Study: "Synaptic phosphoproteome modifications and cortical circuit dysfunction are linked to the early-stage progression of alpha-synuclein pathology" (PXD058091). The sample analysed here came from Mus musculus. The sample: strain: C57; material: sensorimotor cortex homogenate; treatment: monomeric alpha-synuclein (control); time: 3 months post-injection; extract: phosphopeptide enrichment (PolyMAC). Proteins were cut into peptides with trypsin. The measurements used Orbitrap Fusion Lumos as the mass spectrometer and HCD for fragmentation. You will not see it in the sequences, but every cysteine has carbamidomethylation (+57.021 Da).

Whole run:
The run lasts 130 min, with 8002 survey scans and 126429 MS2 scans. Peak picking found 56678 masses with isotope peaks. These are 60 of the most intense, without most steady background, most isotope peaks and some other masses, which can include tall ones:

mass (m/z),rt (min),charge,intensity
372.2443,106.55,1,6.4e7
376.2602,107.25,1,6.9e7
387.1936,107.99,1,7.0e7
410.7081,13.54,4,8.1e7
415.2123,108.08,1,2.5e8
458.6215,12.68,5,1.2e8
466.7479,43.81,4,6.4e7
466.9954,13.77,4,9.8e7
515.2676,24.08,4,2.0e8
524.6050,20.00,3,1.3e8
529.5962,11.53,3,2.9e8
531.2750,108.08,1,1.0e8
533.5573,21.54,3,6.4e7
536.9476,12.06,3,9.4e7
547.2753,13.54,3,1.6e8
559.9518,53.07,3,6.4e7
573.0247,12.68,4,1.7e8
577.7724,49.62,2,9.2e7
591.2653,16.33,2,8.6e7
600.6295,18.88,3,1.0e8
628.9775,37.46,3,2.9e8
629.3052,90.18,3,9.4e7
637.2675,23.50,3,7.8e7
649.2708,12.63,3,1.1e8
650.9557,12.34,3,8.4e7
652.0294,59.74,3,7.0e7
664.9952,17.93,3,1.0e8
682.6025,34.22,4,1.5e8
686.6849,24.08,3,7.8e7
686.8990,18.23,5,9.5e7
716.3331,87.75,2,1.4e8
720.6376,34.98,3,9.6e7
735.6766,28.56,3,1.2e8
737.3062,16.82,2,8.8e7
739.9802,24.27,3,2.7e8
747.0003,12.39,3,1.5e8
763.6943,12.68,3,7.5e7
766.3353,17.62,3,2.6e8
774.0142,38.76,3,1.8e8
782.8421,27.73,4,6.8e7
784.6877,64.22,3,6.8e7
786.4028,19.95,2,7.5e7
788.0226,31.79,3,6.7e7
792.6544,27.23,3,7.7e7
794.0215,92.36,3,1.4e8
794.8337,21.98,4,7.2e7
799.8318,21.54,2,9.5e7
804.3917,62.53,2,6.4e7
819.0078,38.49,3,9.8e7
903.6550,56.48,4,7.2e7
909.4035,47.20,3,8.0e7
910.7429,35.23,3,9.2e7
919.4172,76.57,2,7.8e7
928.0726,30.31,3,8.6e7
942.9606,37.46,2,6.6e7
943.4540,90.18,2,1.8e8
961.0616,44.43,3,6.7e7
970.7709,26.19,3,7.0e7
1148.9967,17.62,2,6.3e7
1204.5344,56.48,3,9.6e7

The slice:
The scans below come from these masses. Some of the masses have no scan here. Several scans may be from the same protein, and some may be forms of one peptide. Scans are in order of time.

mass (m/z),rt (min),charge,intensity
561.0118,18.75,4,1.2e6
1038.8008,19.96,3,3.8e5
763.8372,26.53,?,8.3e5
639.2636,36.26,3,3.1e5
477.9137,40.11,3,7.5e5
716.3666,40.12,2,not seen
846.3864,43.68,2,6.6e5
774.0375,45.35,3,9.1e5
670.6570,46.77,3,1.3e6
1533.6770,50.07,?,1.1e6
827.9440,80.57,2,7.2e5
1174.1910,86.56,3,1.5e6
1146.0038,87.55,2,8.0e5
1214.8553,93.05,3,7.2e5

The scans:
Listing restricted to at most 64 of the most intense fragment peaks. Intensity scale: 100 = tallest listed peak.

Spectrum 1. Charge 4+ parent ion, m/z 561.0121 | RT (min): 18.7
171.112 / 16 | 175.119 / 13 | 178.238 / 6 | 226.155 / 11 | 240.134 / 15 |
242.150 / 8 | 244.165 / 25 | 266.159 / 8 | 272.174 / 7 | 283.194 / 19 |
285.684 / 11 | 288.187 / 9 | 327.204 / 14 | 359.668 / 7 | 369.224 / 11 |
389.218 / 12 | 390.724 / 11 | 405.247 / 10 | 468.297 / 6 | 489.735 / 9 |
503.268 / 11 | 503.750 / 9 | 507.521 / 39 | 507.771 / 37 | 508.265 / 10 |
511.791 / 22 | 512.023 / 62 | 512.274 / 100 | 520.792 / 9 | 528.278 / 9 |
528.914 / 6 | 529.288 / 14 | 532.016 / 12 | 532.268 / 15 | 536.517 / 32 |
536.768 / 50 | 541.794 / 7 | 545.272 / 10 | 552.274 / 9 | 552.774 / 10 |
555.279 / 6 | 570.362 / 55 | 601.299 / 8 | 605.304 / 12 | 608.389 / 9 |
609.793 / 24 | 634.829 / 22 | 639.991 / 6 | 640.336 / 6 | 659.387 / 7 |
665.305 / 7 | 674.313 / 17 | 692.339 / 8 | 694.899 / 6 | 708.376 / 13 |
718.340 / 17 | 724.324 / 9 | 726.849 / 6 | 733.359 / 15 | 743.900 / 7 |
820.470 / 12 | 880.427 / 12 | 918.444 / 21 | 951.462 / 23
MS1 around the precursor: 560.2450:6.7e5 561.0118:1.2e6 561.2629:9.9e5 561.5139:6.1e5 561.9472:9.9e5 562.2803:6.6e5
Potential peptides:
1) HKLT(ph)LSDGES(ph)GEEKPTKPK (prob. 75%)
2) HKLTLS(ph)DGES(ph)GEEKPTKPK (prob. 15%)
Localization is not certain.
From: Transcriptional regulator ATRX (Atrx, Q61687)
What each peak is under the best match: {"y2-H2O": 226.155, "y2": 244.165, "b2": 266.159, "y5++": 285.684, "b5-H3PO4++": 288.187, "b7-H3PO4++": 389.218, "y7-H2O++": 405.247, "precursor-H3PO4++++": 536.517, "precursor-H3PO4++++ 13C": 536.768, "y10-H3PO4++": 541.794, "y5": 570.362, "y12-H3PO4++": 634.829, "y13-H3PO4++": 692.339}

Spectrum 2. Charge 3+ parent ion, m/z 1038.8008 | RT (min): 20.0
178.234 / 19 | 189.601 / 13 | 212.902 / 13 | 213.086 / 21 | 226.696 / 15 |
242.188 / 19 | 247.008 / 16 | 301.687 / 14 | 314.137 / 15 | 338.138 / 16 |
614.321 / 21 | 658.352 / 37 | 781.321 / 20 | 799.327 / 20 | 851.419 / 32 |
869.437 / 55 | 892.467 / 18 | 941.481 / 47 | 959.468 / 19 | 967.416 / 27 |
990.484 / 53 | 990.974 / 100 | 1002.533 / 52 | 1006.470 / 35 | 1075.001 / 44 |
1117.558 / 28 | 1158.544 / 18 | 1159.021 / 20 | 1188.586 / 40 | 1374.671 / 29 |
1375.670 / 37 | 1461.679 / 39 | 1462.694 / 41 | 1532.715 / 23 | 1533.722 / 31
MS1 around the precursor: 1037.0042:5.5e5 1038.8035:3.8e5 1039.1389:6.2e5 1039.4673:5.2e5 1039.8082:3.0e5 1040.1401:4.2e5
Potential peptides:
1) KLS(ph)SSESPAPDTGSSAASGEADTSRPGTQQK (prob. 25%)
2) KLSS(ph)SESPAPDTGSSAASGEADTSRPGTQQK (prob. 25%)
3) KLSSS(ph)ESPAPDTGSSAASGEADTSRPGTQQK (prob. 20%)
4) KLSSSES(ph)PAPDTGSSAASGEADTSRPGTQQK (prob. 20%)
Localization is not certain.
From: Kinesin-like protein KIF21A (Kif21a, Q9QXL2)
What each peak is under the best match: {"internal-PD": 213.086, "b2": 242.188, "internal-ESP": 314.137, "b6-H3PO4": 614.321, "y6": 658.352, "b7-H2O": 781.321, "b7": 799.327, "b9-H3PO4": 869.437, "b9": 967.416, "y9": 1002.533, "y10": 1117.558, "y24++": 1158.544, "y11": 1188.586, "y13": 1374.671, "y13 13C": 1375.670, "y14": 1461.679, "y14 13C": 1462.694, "y15": 1532.715, "y15 13C": 1533.722}

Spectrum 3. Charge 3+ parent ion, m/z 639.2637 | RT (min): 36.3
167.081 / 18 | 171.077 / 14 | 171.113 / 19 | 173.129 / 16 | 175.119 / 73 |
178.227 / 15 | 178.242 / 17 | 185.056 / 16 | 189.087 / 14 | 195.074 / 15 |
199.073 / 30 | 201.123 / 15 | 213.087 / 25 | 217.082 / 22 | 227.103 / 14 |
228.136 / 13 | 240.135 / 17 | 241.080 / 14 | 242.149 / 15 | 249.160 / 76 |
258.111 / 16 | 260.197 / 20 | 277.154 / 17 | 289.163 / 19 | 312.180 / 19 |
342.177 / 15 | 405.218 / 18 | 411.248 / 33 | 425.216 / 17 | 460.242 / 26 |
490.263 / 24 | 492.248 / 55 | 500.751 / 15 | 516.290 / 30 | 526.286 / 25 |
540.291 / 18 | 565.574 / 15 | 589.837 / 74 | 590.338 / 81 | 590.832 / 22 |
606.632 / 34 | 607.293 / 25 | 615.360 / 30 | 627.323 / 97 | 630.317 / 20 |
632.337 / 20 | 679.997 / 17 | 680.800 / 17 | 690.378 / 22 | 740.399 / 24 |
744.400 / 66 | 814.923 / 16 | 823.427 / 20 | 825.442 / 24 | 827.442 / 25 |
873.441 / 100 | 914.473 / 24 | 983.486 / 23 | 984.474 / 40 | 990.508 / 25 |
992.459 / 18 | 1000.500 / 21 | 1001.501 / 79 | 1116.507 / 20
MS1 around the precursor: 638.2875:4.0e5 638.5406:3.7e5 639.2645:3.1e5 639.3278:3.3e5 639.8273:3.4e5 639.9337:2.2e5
Potential peptides:
1) IGS(ph)MSDESDSSLSEVHR (prob. 70%)
2) IGSMS(ph)DESDSSLSEVHR (prob. 20%)
3) IGSMSDES(ph)DSSLSEVHR (prob. 5%)
Localization is not certain.
From: a variant or close relative of Kinesin-like protein KIF21A (Kif21a, Q9QXL2)
What each peak is under the best match: {"b2": 171.113, "y1": 175.119, "b3-H3PO4": 240.135, "y2": 312.180, "y7-H2O++": 405.218, "y3": 411.248, "y4": 540.291, "y5": 627.323, "y12++": 680.800, "y6": 740.399, "y7": 827.442, "y8": 914.473}

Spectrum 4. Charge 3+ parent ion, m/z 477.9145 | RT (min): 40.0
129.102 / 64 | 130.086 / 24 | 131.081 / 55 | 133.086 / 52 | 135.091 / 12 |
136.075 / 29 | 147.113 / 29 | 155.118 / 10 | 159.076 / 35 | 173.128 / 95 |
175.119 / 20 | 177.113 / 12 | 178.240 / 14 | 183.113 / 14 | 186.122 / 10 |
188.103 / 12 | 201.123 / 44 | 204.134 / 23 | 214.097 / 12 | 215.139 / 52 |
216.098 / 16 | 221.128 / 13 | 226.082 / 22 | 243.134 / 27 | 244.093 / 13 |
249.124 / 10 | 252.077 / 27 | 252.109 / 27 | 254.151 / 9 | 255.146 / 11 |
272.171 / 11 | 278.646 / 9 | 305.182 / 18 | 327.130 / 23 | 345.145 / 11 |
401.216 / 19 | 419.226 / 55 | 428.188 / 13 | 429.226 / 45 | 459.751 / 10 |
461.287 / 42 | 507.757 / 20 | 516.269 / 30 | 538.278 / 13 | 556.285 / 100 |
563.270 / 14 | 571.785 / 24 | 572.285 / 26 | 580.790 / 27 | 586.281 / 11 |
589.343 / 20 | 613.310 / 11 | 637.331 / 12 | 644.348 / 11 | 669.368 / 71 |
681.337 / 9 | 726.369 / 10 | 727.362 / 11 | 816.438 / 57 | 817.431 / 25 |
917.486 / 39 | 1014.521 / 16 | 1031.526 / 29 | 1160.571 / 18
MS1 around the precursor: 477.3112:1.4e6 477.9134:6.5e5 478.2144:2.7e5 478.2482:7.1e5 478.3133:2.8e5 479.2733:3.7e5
Potential peptides:
1) ASLENTFIHNTGK (prob. 99%)
From: Receptor-type tyrosine-protein phosphatase zeta (Ptprz1, B9EKR1)
What each peak is: {"y1-H2O": 129.102, "y1-NH3": 130.086, "a2": 131.081, "y1": 147.113, "b2": 159.076, "internal-SL-CO": 173.128, "internal-SL-H2O": 183.113, "y2-H2O": 186.122, "internal-NT-CO": 188.103, "internal-SL": 201.123, "y2": 204.134, "internal-LE-CO": 215.139, "internal-NT": 216.098, "internal-TF-CO": 221.128, "internal-EN-H2O": 226.082, "internal-LE": 243.134, "internal-EN": 244.093, "internal-TF": 249.124, "internal-HN": 252.109, "b3-H2O": 254.151, "y5++": 278.646, "y3": 305.182, "y4-H2O": 401.216, "y4": 419.226, "y9-NH3++": 507.757, "y9++": 516.269, "y5-H2O": 538.278, "y5": 556.285, "y10-H2O++": 571.785, "y10-H2O++ 13C": 572.285, "y10++": 580.790, "y11++": 637.331, "y6": 669.368, "y7": 816.438, "y8": 917.486, "y9": 1031.526, "y10": 1160.571}

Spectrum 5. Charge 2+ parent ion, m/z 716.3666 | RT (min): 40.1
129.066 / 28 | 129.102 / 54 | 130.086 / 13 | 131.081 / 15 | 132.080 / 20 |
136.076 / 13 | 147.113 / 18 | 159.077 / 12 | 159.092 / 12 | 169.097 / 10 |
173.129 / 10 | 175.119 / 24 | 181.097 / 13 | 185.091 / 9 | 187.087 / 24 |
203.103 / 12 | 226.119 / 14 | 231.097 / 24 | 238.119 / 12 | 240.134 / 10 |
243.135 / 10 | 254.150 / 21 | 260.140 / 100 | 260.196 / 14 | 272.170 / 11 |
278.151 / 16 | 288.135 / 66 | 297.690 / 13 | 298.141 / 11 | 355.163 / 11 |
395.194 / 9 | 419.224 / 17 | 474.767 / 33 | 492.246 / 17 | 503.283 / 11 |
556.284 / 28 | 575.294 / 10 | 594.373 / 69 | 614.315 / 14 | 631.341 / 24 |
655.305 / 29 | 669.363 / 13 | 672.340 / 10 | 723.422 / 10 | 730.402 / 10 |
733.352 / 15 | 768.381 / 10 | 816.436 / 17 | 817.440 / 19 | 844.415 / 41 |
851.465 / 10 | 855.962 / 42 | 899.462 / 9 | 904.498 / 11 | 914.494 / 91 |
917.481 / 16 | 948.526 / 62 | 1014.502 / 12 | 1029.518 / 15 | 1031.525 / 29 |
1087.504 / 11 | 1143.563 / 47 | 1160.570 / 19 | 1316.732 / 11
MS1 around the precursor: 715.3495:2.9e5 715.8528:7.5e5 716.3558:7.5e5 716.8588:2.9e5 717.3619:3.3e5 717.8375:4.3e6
Same neutral mass as scan 4, at another charge and at about the same time. The peaks in common include scan 4's y1, y4, y5, y6, y7, y8, y9 and y10.
Potential peptides:
1) ASLENTFIHNTGK (prob. 99%)
From: Receptor-type tyrosine-protein phosphatase zeta (Ptprz1, B9EKR1)
What each peak is: {"y1-H2O": 129.102, "y1-NH3": 130.086, "a2": 131.081, "y1": 147.113, "b2": 159.077, "b3-H2O": 254.150, "y4": 419.224, "y5": 556.284, "y6": 669.363, "y7": 816.436, "y8": 917.481, "y9-NH3": 1014.502, "y9": 1031.525, "y10": 1160.570}

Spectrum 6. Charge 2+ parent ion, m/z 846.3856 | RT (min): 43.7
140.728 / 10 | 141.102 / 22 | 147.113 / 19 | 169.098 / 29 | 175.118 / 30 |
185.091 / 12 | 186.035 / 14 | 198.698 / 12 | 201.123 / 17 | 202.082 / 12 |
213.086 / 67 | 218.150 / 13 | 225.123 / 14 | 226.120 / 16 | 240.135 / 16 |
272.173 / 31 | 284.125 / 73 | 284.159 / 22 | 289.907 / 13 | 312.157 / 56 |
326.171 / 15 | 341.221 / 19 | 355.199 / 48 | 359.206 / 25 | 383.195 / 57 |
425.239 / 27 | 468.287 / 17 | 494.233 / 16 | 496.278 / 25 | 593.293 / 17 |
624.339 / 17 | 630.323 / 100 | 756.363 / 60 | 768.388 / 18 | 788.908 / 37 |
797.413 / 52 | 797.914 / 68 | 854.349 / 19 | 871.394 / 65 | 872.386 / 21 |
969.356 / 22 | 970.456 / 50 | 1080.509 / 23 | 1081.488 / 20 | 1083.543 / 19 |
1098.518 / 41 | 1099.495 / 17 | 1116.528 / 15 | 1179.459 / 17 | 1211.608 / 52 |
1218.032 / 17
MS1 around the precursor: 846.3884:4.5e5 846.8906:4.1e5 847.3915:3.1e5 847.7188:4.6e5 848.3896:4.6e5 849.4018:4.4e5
Potential peptides:
1) APDVLQVDGS(ph)PSSSPR (prob. 99%)
From: Cut-like homeobox 1 (Cux1, H3BLJ7)
What each peak is: {"a2": 141.102, "b2": 169.098, "y1": 175.118, "internal-PS": 185.091, "internal-PD": 213.086, "y2": 272.173, "b3": 284.125, "internal-PDV": 312.157, "internal-VLQ": 341.221, "a4": 355.199, "y3": 359.206, "b4": 383.195, "internal-PDVL": 425.239, "a5": 468.287, "b5": 496.278, "b6": 624.339, "y6": 630.323, "y8-H3PO4": 756.363, "y8": 854.349, "y9-H3PO4": 871.394, "y10-H3PO4": 970.456, "y11-H3PO4": 1098.518, "y12-H3PO4": 1211.608}

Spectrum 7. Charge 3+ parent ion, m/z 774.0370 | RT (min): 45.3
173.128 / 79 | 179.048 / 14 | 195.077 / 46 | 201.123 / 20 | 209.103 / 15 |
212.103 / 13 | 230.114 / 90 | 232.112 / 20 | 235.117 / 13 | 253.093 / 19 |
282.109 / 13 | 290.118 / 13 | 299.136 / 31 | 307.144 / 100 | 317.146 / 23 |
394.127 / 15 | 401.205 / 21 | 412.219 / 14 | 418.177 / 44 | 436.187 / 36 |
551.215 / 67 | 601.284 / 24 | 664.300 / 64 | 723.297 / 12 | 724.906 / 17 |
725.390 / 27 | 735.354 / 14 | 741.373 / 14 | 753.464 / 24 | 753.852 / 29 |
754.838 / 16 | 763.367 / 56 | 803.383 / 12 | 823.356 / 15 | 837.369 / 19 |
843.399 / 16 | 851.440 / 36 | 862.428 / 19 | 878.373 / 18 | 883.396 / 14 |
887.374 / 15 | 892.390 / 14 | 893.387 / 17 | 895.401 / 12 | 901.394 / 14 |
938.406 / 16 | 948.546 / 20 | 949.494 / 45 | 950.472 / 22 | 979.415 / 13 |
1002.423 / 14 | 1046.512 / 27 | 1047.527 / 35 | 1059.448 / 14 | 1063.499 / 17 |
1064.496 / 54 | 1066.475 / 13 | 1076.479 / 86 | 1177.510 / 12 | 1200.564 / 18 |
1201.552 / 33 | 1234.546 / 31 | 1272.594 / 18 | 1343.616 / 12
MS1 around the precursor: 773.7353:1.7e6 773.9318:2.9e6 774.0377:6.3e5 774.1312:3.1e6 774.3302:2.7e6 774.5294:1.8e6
Potential peptides:
1) S(ph)RSLTLLPHGTPSSASPCSQR as its M+1 isotope (prob. 55%)
2) SRSLT(ph)LLPHGTPSSASPCSQR as its M+1 isotope (prob. 25%)
3) SRS(ph)LTLLPHGTPSSASPCSQR as its M+1 isotope (prob. 5%)
Localization is not certain.
From: Oxysterol-binding protein-related protein 10 (Osbpl10, S4R1M9)
What each peak is under the best match: {"b7-H3PO4": 753.464, "b7": 851.440, "y8": 892.390, "y8 13C": 893.387, "y9": 979.415, "y10-NH3": 1059.448, "b20-NH3++": 1064.496, "y10": 1076.479, "y11": 1177.510, "y12": 1234.546}

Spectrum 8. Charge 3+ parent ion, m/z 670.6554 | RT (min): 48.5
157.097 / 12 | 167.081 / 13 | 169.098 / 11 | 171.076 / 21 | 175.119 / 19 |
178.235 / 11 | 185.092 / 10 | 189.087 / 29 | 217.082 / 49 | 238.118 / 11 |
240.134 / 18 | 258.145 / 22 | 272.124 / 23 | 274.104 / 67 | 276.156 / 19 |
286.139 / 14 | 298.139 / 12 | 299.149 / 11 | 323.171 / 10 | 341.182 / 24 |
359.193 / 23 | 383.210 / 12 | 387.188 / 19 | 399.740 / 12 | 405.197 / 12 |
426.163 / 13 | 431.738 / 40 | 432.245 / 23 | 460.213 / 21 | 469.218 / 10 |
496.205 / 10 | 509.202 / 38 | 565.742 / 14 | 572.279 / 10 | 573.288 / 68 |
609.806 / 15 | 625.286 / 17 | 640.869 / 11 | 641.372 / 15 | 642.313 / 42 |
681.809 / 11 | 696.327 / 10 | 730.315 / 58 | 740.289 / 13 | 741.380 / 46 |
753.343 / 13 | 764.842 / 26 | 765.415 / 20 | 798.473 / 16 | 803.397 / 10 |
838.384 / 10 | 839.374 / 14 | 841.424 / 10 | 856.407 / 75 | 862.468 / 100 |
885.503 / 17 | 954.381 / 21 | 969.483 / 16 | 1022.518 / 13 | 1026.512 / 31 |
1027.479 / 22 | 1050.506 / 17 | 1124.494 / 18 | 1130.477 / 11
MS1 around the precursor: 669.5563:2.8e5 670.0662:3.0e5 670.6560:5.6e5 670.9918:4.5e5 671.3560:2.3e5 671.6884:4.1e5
Potential peptides:
1) RFS(ph)DHAGPSIPPAVSYTK (prob. 90%)
From: Serine/threonine-protein kinase MARK1 (Mark1, Q8VHJ5)
What each peak is: {"internal-AVS-H2O": 240.134, "internal-AVS": 258.145, "y7++": 383.210, "b7++": 426.163, "y8++": 431.738, "b9-H3PO4++": 469.218, "b9-H2O++": 509.202, "b10-H2O++": 565.742, "b5-H3PO4": 625.286, "b6-H3PO4": 696.327, "b7-H3PO4": 753.343, "y7": 765.415, "y8": 862.468, "b10-H3PO4": 1050.506, "b10-H2O": 1130.477}

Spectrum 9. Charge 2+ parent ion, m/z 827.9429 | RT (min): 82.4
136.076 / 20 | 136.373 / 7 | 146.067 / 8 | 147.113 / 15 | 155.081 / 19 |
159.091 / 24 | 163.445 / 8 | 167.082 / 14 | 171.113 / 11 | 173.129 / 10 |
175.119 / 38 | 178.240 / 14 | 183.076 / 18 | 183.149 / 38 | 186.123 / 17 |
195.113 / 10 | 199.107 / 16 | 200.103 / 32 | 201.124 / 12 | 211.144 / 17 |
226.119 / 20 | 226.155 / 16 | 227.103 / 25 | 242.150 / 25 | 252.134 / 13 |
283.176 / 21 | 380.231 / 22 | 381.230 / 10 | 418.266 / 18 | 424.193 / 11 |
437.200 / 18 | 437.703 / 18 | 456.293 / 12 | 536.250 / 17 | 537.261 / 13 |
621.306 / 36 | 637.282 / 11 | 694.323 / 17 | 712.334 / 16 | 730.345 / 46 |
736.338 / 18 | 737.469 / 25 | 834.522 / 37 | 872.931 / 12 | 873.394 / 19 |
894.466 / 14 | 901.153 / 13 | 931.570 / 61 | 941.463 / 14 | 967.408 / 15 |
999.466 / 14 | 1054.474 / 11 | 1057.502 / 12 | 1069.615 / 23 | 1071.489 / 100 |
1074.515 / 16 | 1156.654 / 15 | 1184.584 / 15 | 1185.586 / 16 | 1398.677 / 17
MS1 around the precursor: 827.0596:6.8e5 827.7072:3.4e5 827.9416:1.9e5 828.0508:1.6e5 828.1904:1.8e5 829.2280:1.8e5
Potential peptides:
1) KLLPWVPPSWCGSK (prob. 55%)
From: Uncharacterized protein (4930421J07Rik, Q8C615), if the peptide is right
What each peak is: {"y1": 147.113, "imm(W)": 159.091, "y5": 637.282, "b6": 737.469, "b7": 834.522, "b8": 931.570, "y9-H2O": 999.466}

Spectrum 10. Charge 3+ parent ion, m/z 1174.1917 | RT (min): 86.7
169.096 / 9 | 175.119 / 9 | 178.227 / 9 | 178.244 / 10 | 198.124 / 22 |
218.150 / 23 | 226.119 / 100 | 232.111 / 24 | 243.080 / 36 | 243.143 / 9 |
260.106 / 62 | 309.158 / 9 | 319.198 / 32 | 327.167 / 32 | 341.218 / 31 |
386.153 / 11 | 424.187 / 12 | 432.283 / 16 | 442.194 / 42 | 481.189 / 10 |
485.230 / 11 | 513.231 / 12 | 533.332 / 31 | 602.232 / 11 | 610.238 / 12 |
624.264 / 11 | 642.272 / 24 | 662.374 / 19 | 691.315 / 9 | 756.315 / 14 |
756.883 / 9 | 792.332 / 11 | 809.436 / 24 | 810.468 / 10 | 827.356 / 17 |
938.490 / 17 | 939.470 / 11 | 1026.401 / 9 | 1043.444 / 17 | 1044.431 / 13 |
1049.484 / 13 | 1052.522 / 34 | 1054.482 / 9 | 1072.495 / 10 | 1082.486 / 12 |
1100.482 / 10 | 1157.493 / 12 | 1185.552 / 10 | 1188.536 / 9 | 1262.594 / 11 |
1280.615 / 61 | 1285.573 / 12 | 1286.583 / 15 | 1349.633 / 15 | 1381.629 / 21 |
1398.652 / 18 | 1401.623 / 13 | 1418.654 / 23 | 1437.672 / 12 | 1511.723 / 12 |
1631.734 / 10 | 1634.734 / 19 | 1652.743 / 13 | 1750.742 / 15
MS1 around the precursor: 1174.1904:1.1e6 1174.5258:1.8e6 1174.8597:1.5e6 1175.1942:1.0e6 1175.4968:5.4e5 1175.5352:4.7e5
Potential peptides:
1) VCPQTDAENATDNKLISESS(ph)PMNEFETLTAK (prob. 80%)
2) VCPQTDAENATDNKLISES(ph)SPMNEFETLTAK (prob. 5%)
Localization is not certain.
From: Kinesin-like protein KIF21A (Kif21a, Q9QXL2)
What each peak is under the best match: {"y2": 218.150, "a2": 232.111, "b2": 260.106, "internal-PQT-H2O": 309.158, "y3": 319.198, "internal-PQT": 327.167, "internal-CPQ": 386.153, "y4": 432.283, "internal-PQTD": 442.194, "internal-PQTDA": 513.231, "y5": 533.332, "internal-PQTDAE": 642.272, "y6": 662.374, "y7": 809.436, "y8": 938.490, "y9": 1052.522, "y11-H2O": 1262.594, "y11": 1280.615, "y12-H3PO4": 1349.633, "y25-H2O++": 1401.623, "y15-H3PO4": 1652.743, "y15": 1750.742}

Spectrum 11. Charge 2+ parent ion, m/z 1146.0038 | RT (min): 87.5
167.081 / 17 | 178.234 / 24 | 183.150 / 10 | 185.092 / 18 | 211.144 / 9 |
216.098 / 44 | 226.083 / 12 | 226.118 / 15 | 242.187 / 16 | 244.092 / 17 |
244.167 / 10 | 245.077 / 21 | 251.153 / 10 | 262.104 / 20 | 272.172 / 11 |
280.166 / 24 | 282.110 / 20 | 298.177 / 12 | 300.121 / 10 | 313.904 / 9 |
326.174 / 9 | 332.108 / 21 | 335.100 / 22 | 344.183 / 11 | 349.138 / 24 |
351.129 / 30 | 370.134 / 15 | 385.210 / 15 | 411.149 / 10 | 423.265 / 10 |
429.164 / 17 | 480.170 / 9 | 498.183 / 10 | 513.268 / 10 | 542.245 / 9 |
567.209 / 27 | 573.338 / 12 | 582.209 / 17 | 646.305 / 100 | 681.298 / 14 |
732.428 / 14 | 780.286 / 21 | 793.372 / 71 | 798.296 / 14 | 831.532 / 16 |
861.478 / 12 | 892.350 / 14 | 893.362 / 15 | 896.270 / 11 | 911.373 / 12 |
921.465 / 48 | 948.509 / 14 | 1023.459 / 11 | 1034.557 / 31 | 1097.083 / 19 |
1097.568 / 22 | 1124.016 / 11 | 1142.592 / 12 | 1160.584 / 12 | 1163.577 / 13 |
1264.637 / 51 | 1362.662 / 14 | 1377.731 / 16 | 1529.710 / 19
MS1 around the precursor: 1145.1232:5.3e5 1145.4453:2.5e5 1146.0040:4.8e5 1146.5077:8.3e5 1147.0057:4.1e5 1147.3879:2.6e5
Potential peptides:
1) SGSSS(ph)PDSEITELKFPSISQD (prob. 65%)
2) SGSS(ph)SPDSEITELKFPSISQD (prob. 15%)
Localization is not certain.
From: CTP synthase 1 (Ctps1, P70698), if the peptide is right
What each peak is under the best match: {"y2-H2O": 244.092, "y2-NH3": 245.077, "y2": 262.104, "internal-PSI-H2O": 280.166, "internal-PDS-H2O": 282.110, "internal-PSI": 298.177, "internal-PDS": 300.121, "internal-EIT-H2O": 326.174, "y3-NH3": 332.108, "internal-EIT": 344.183, "y3": 349.138, "internal-PSIS": 385.210, "internal-PDSE": 429.164, "internal-PSISQ": 513.268, "internal-PDSEI": 542.245, "y6": 646.305, "y7": 793.372, "b9-H2O": 896.270, "y8": 921.465, "y9": 1034.557, "y10": 1163.577, "y11": 1264.637, "y12": 1377.731}

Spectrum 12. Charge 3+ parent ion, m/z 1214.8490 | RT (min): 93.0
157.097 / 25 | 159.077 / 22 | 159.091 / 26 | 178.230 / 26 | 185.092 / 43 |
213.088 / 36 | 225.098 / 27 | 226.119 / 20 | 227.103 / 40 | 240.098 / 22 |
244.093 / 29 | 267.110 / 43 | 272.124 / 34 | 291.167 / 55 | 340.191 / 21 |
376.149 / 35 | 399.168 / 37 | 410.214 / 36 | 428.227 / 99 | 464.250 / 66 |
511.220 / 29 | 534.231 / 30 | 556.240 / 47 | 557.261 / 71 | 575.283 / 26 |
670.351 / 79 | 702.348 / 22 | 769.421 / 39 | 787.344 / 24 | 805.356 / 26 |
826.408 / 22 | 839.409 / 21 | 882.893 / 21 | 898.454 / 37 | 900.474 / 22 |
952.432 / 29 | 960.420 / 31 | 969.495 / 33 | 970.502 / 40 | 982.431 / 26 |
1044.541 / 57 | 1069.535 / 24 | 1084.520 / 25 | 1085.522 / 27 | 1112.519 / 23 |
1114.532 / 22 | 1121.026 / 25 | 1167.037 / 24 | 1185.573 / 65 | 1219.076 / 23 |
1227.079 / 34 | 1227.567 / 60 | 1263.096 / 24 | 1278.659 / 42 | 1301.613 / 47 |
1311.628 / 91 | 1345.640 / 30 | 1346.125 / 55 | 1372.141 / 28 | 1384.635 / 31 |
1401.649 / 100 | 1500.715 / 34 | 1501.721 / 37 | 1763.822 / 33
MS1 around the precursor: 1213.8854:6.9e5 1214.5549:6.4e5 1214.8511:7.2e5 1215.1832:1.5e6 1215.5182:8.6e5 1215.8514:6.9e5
Potential peptides:
1) TT(ph)STSNPSS(ph)PAPDWYKDFVTDTDAEVLEHSGK (prob. 15%)
2) TTSTSNPS(ph)S(ph)PAPDWYKDFVTDTDAEVLEHSGK (prob. 15%)
3) T(ph)TSTSNPSS(ph)PAPDWYKDFVTDTDAEVLEHSGK (prob. 5%)
4) TTSTS(ph)NPSS(ph)PAPDWYKDFVTDTDAEVLEHSGK (prob. 5%)
Localization is not certain.
From: Transcriptional regulator ATRX (Atrx, Q61687), if the peptide is right
What each peak is under the best match: {"imm(W)": 159.091, "b2-H3PO4": 185.092, "b3-H3PO4": 272.124, "y3": 291.167, "internal-PDW": 399.168, "y4-H2O": 410.214, "y4": 428.227, "y5": 557.261, "y6": 670.351, "y7": 769.421, "internal-PDWYKD": 805.356, "y8": 898.454, "y9": 969.495, "y9 13C": 970.502, "y10": 1084.520, "y10 13C": 1085.522, "y11": 1185.573, "y23-H2O++": 1301.613, "y13-NH3": 1384.635, "y13": 1401.649, "y14": 1500.715, "y14 13C": 1501.721}

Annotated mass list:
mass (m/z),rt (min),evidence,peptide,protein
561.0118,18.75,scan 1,HKLT(ph)LSDGES(ph)GEEKPTKPK (site uncertain),Atrx
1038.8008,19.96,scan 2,KLS(ph)SSESPAPDTGSSAASGEADTSRPGTQQK (site uncertain),Kif21a
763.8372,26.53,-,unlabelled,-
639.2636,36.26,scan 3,IGS(ph)MSDESDSSLSEVHR (site uncertain),a variant or close relative of Kif21a
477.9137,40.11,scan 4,ASLENTFIHNTGK,Ptprz1
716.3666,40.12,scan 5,ASLENTFIHNTGK,Ptprz1
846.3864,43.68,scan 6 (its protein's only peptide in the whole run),APDVLQVDGS(ph)PSSSPR,Cux1 (rests on one peptide)
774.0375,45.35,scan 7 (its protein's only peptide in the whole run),S(ph)RSLTLLPHGTPSSASPCSQR as its M+1 isotope (site uncertain),Osbpl10 (rests on one peptide)
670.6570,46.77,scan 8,RFS(ph)DHAGPSIPPAVSYTK,Mark1
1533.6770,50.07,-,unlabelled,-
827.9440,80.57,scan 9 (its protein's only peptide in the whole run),KLLPWVPPSWCGSK (uncertain),"Uncharacterized protein (Q8C615), if the peptide is right (rests on one peptide)"
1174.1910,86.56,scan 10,VCPQTDAENATDNKLISESS(ph)PMNEFETLTAK (site uncertain),Kif21a
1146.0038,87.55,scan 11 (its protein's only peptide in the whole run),SGSSS(ph)PDSEITELKFPSISQD (uncertain),"Ctps1, if the peptide is right (rests on one peptide)"
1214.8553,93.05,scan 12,TT(ph)STSNPSS(ph)PAPDWYKDFVTDTDAEVLEHSGK (only a guess),"Atrx, if the peptide is right"

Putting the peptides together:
- Scans 2, 3 and 10: 3 peptides of Kinesin-like protein KIF21A (Kif21a, Q9QXL2) or of its close relatives.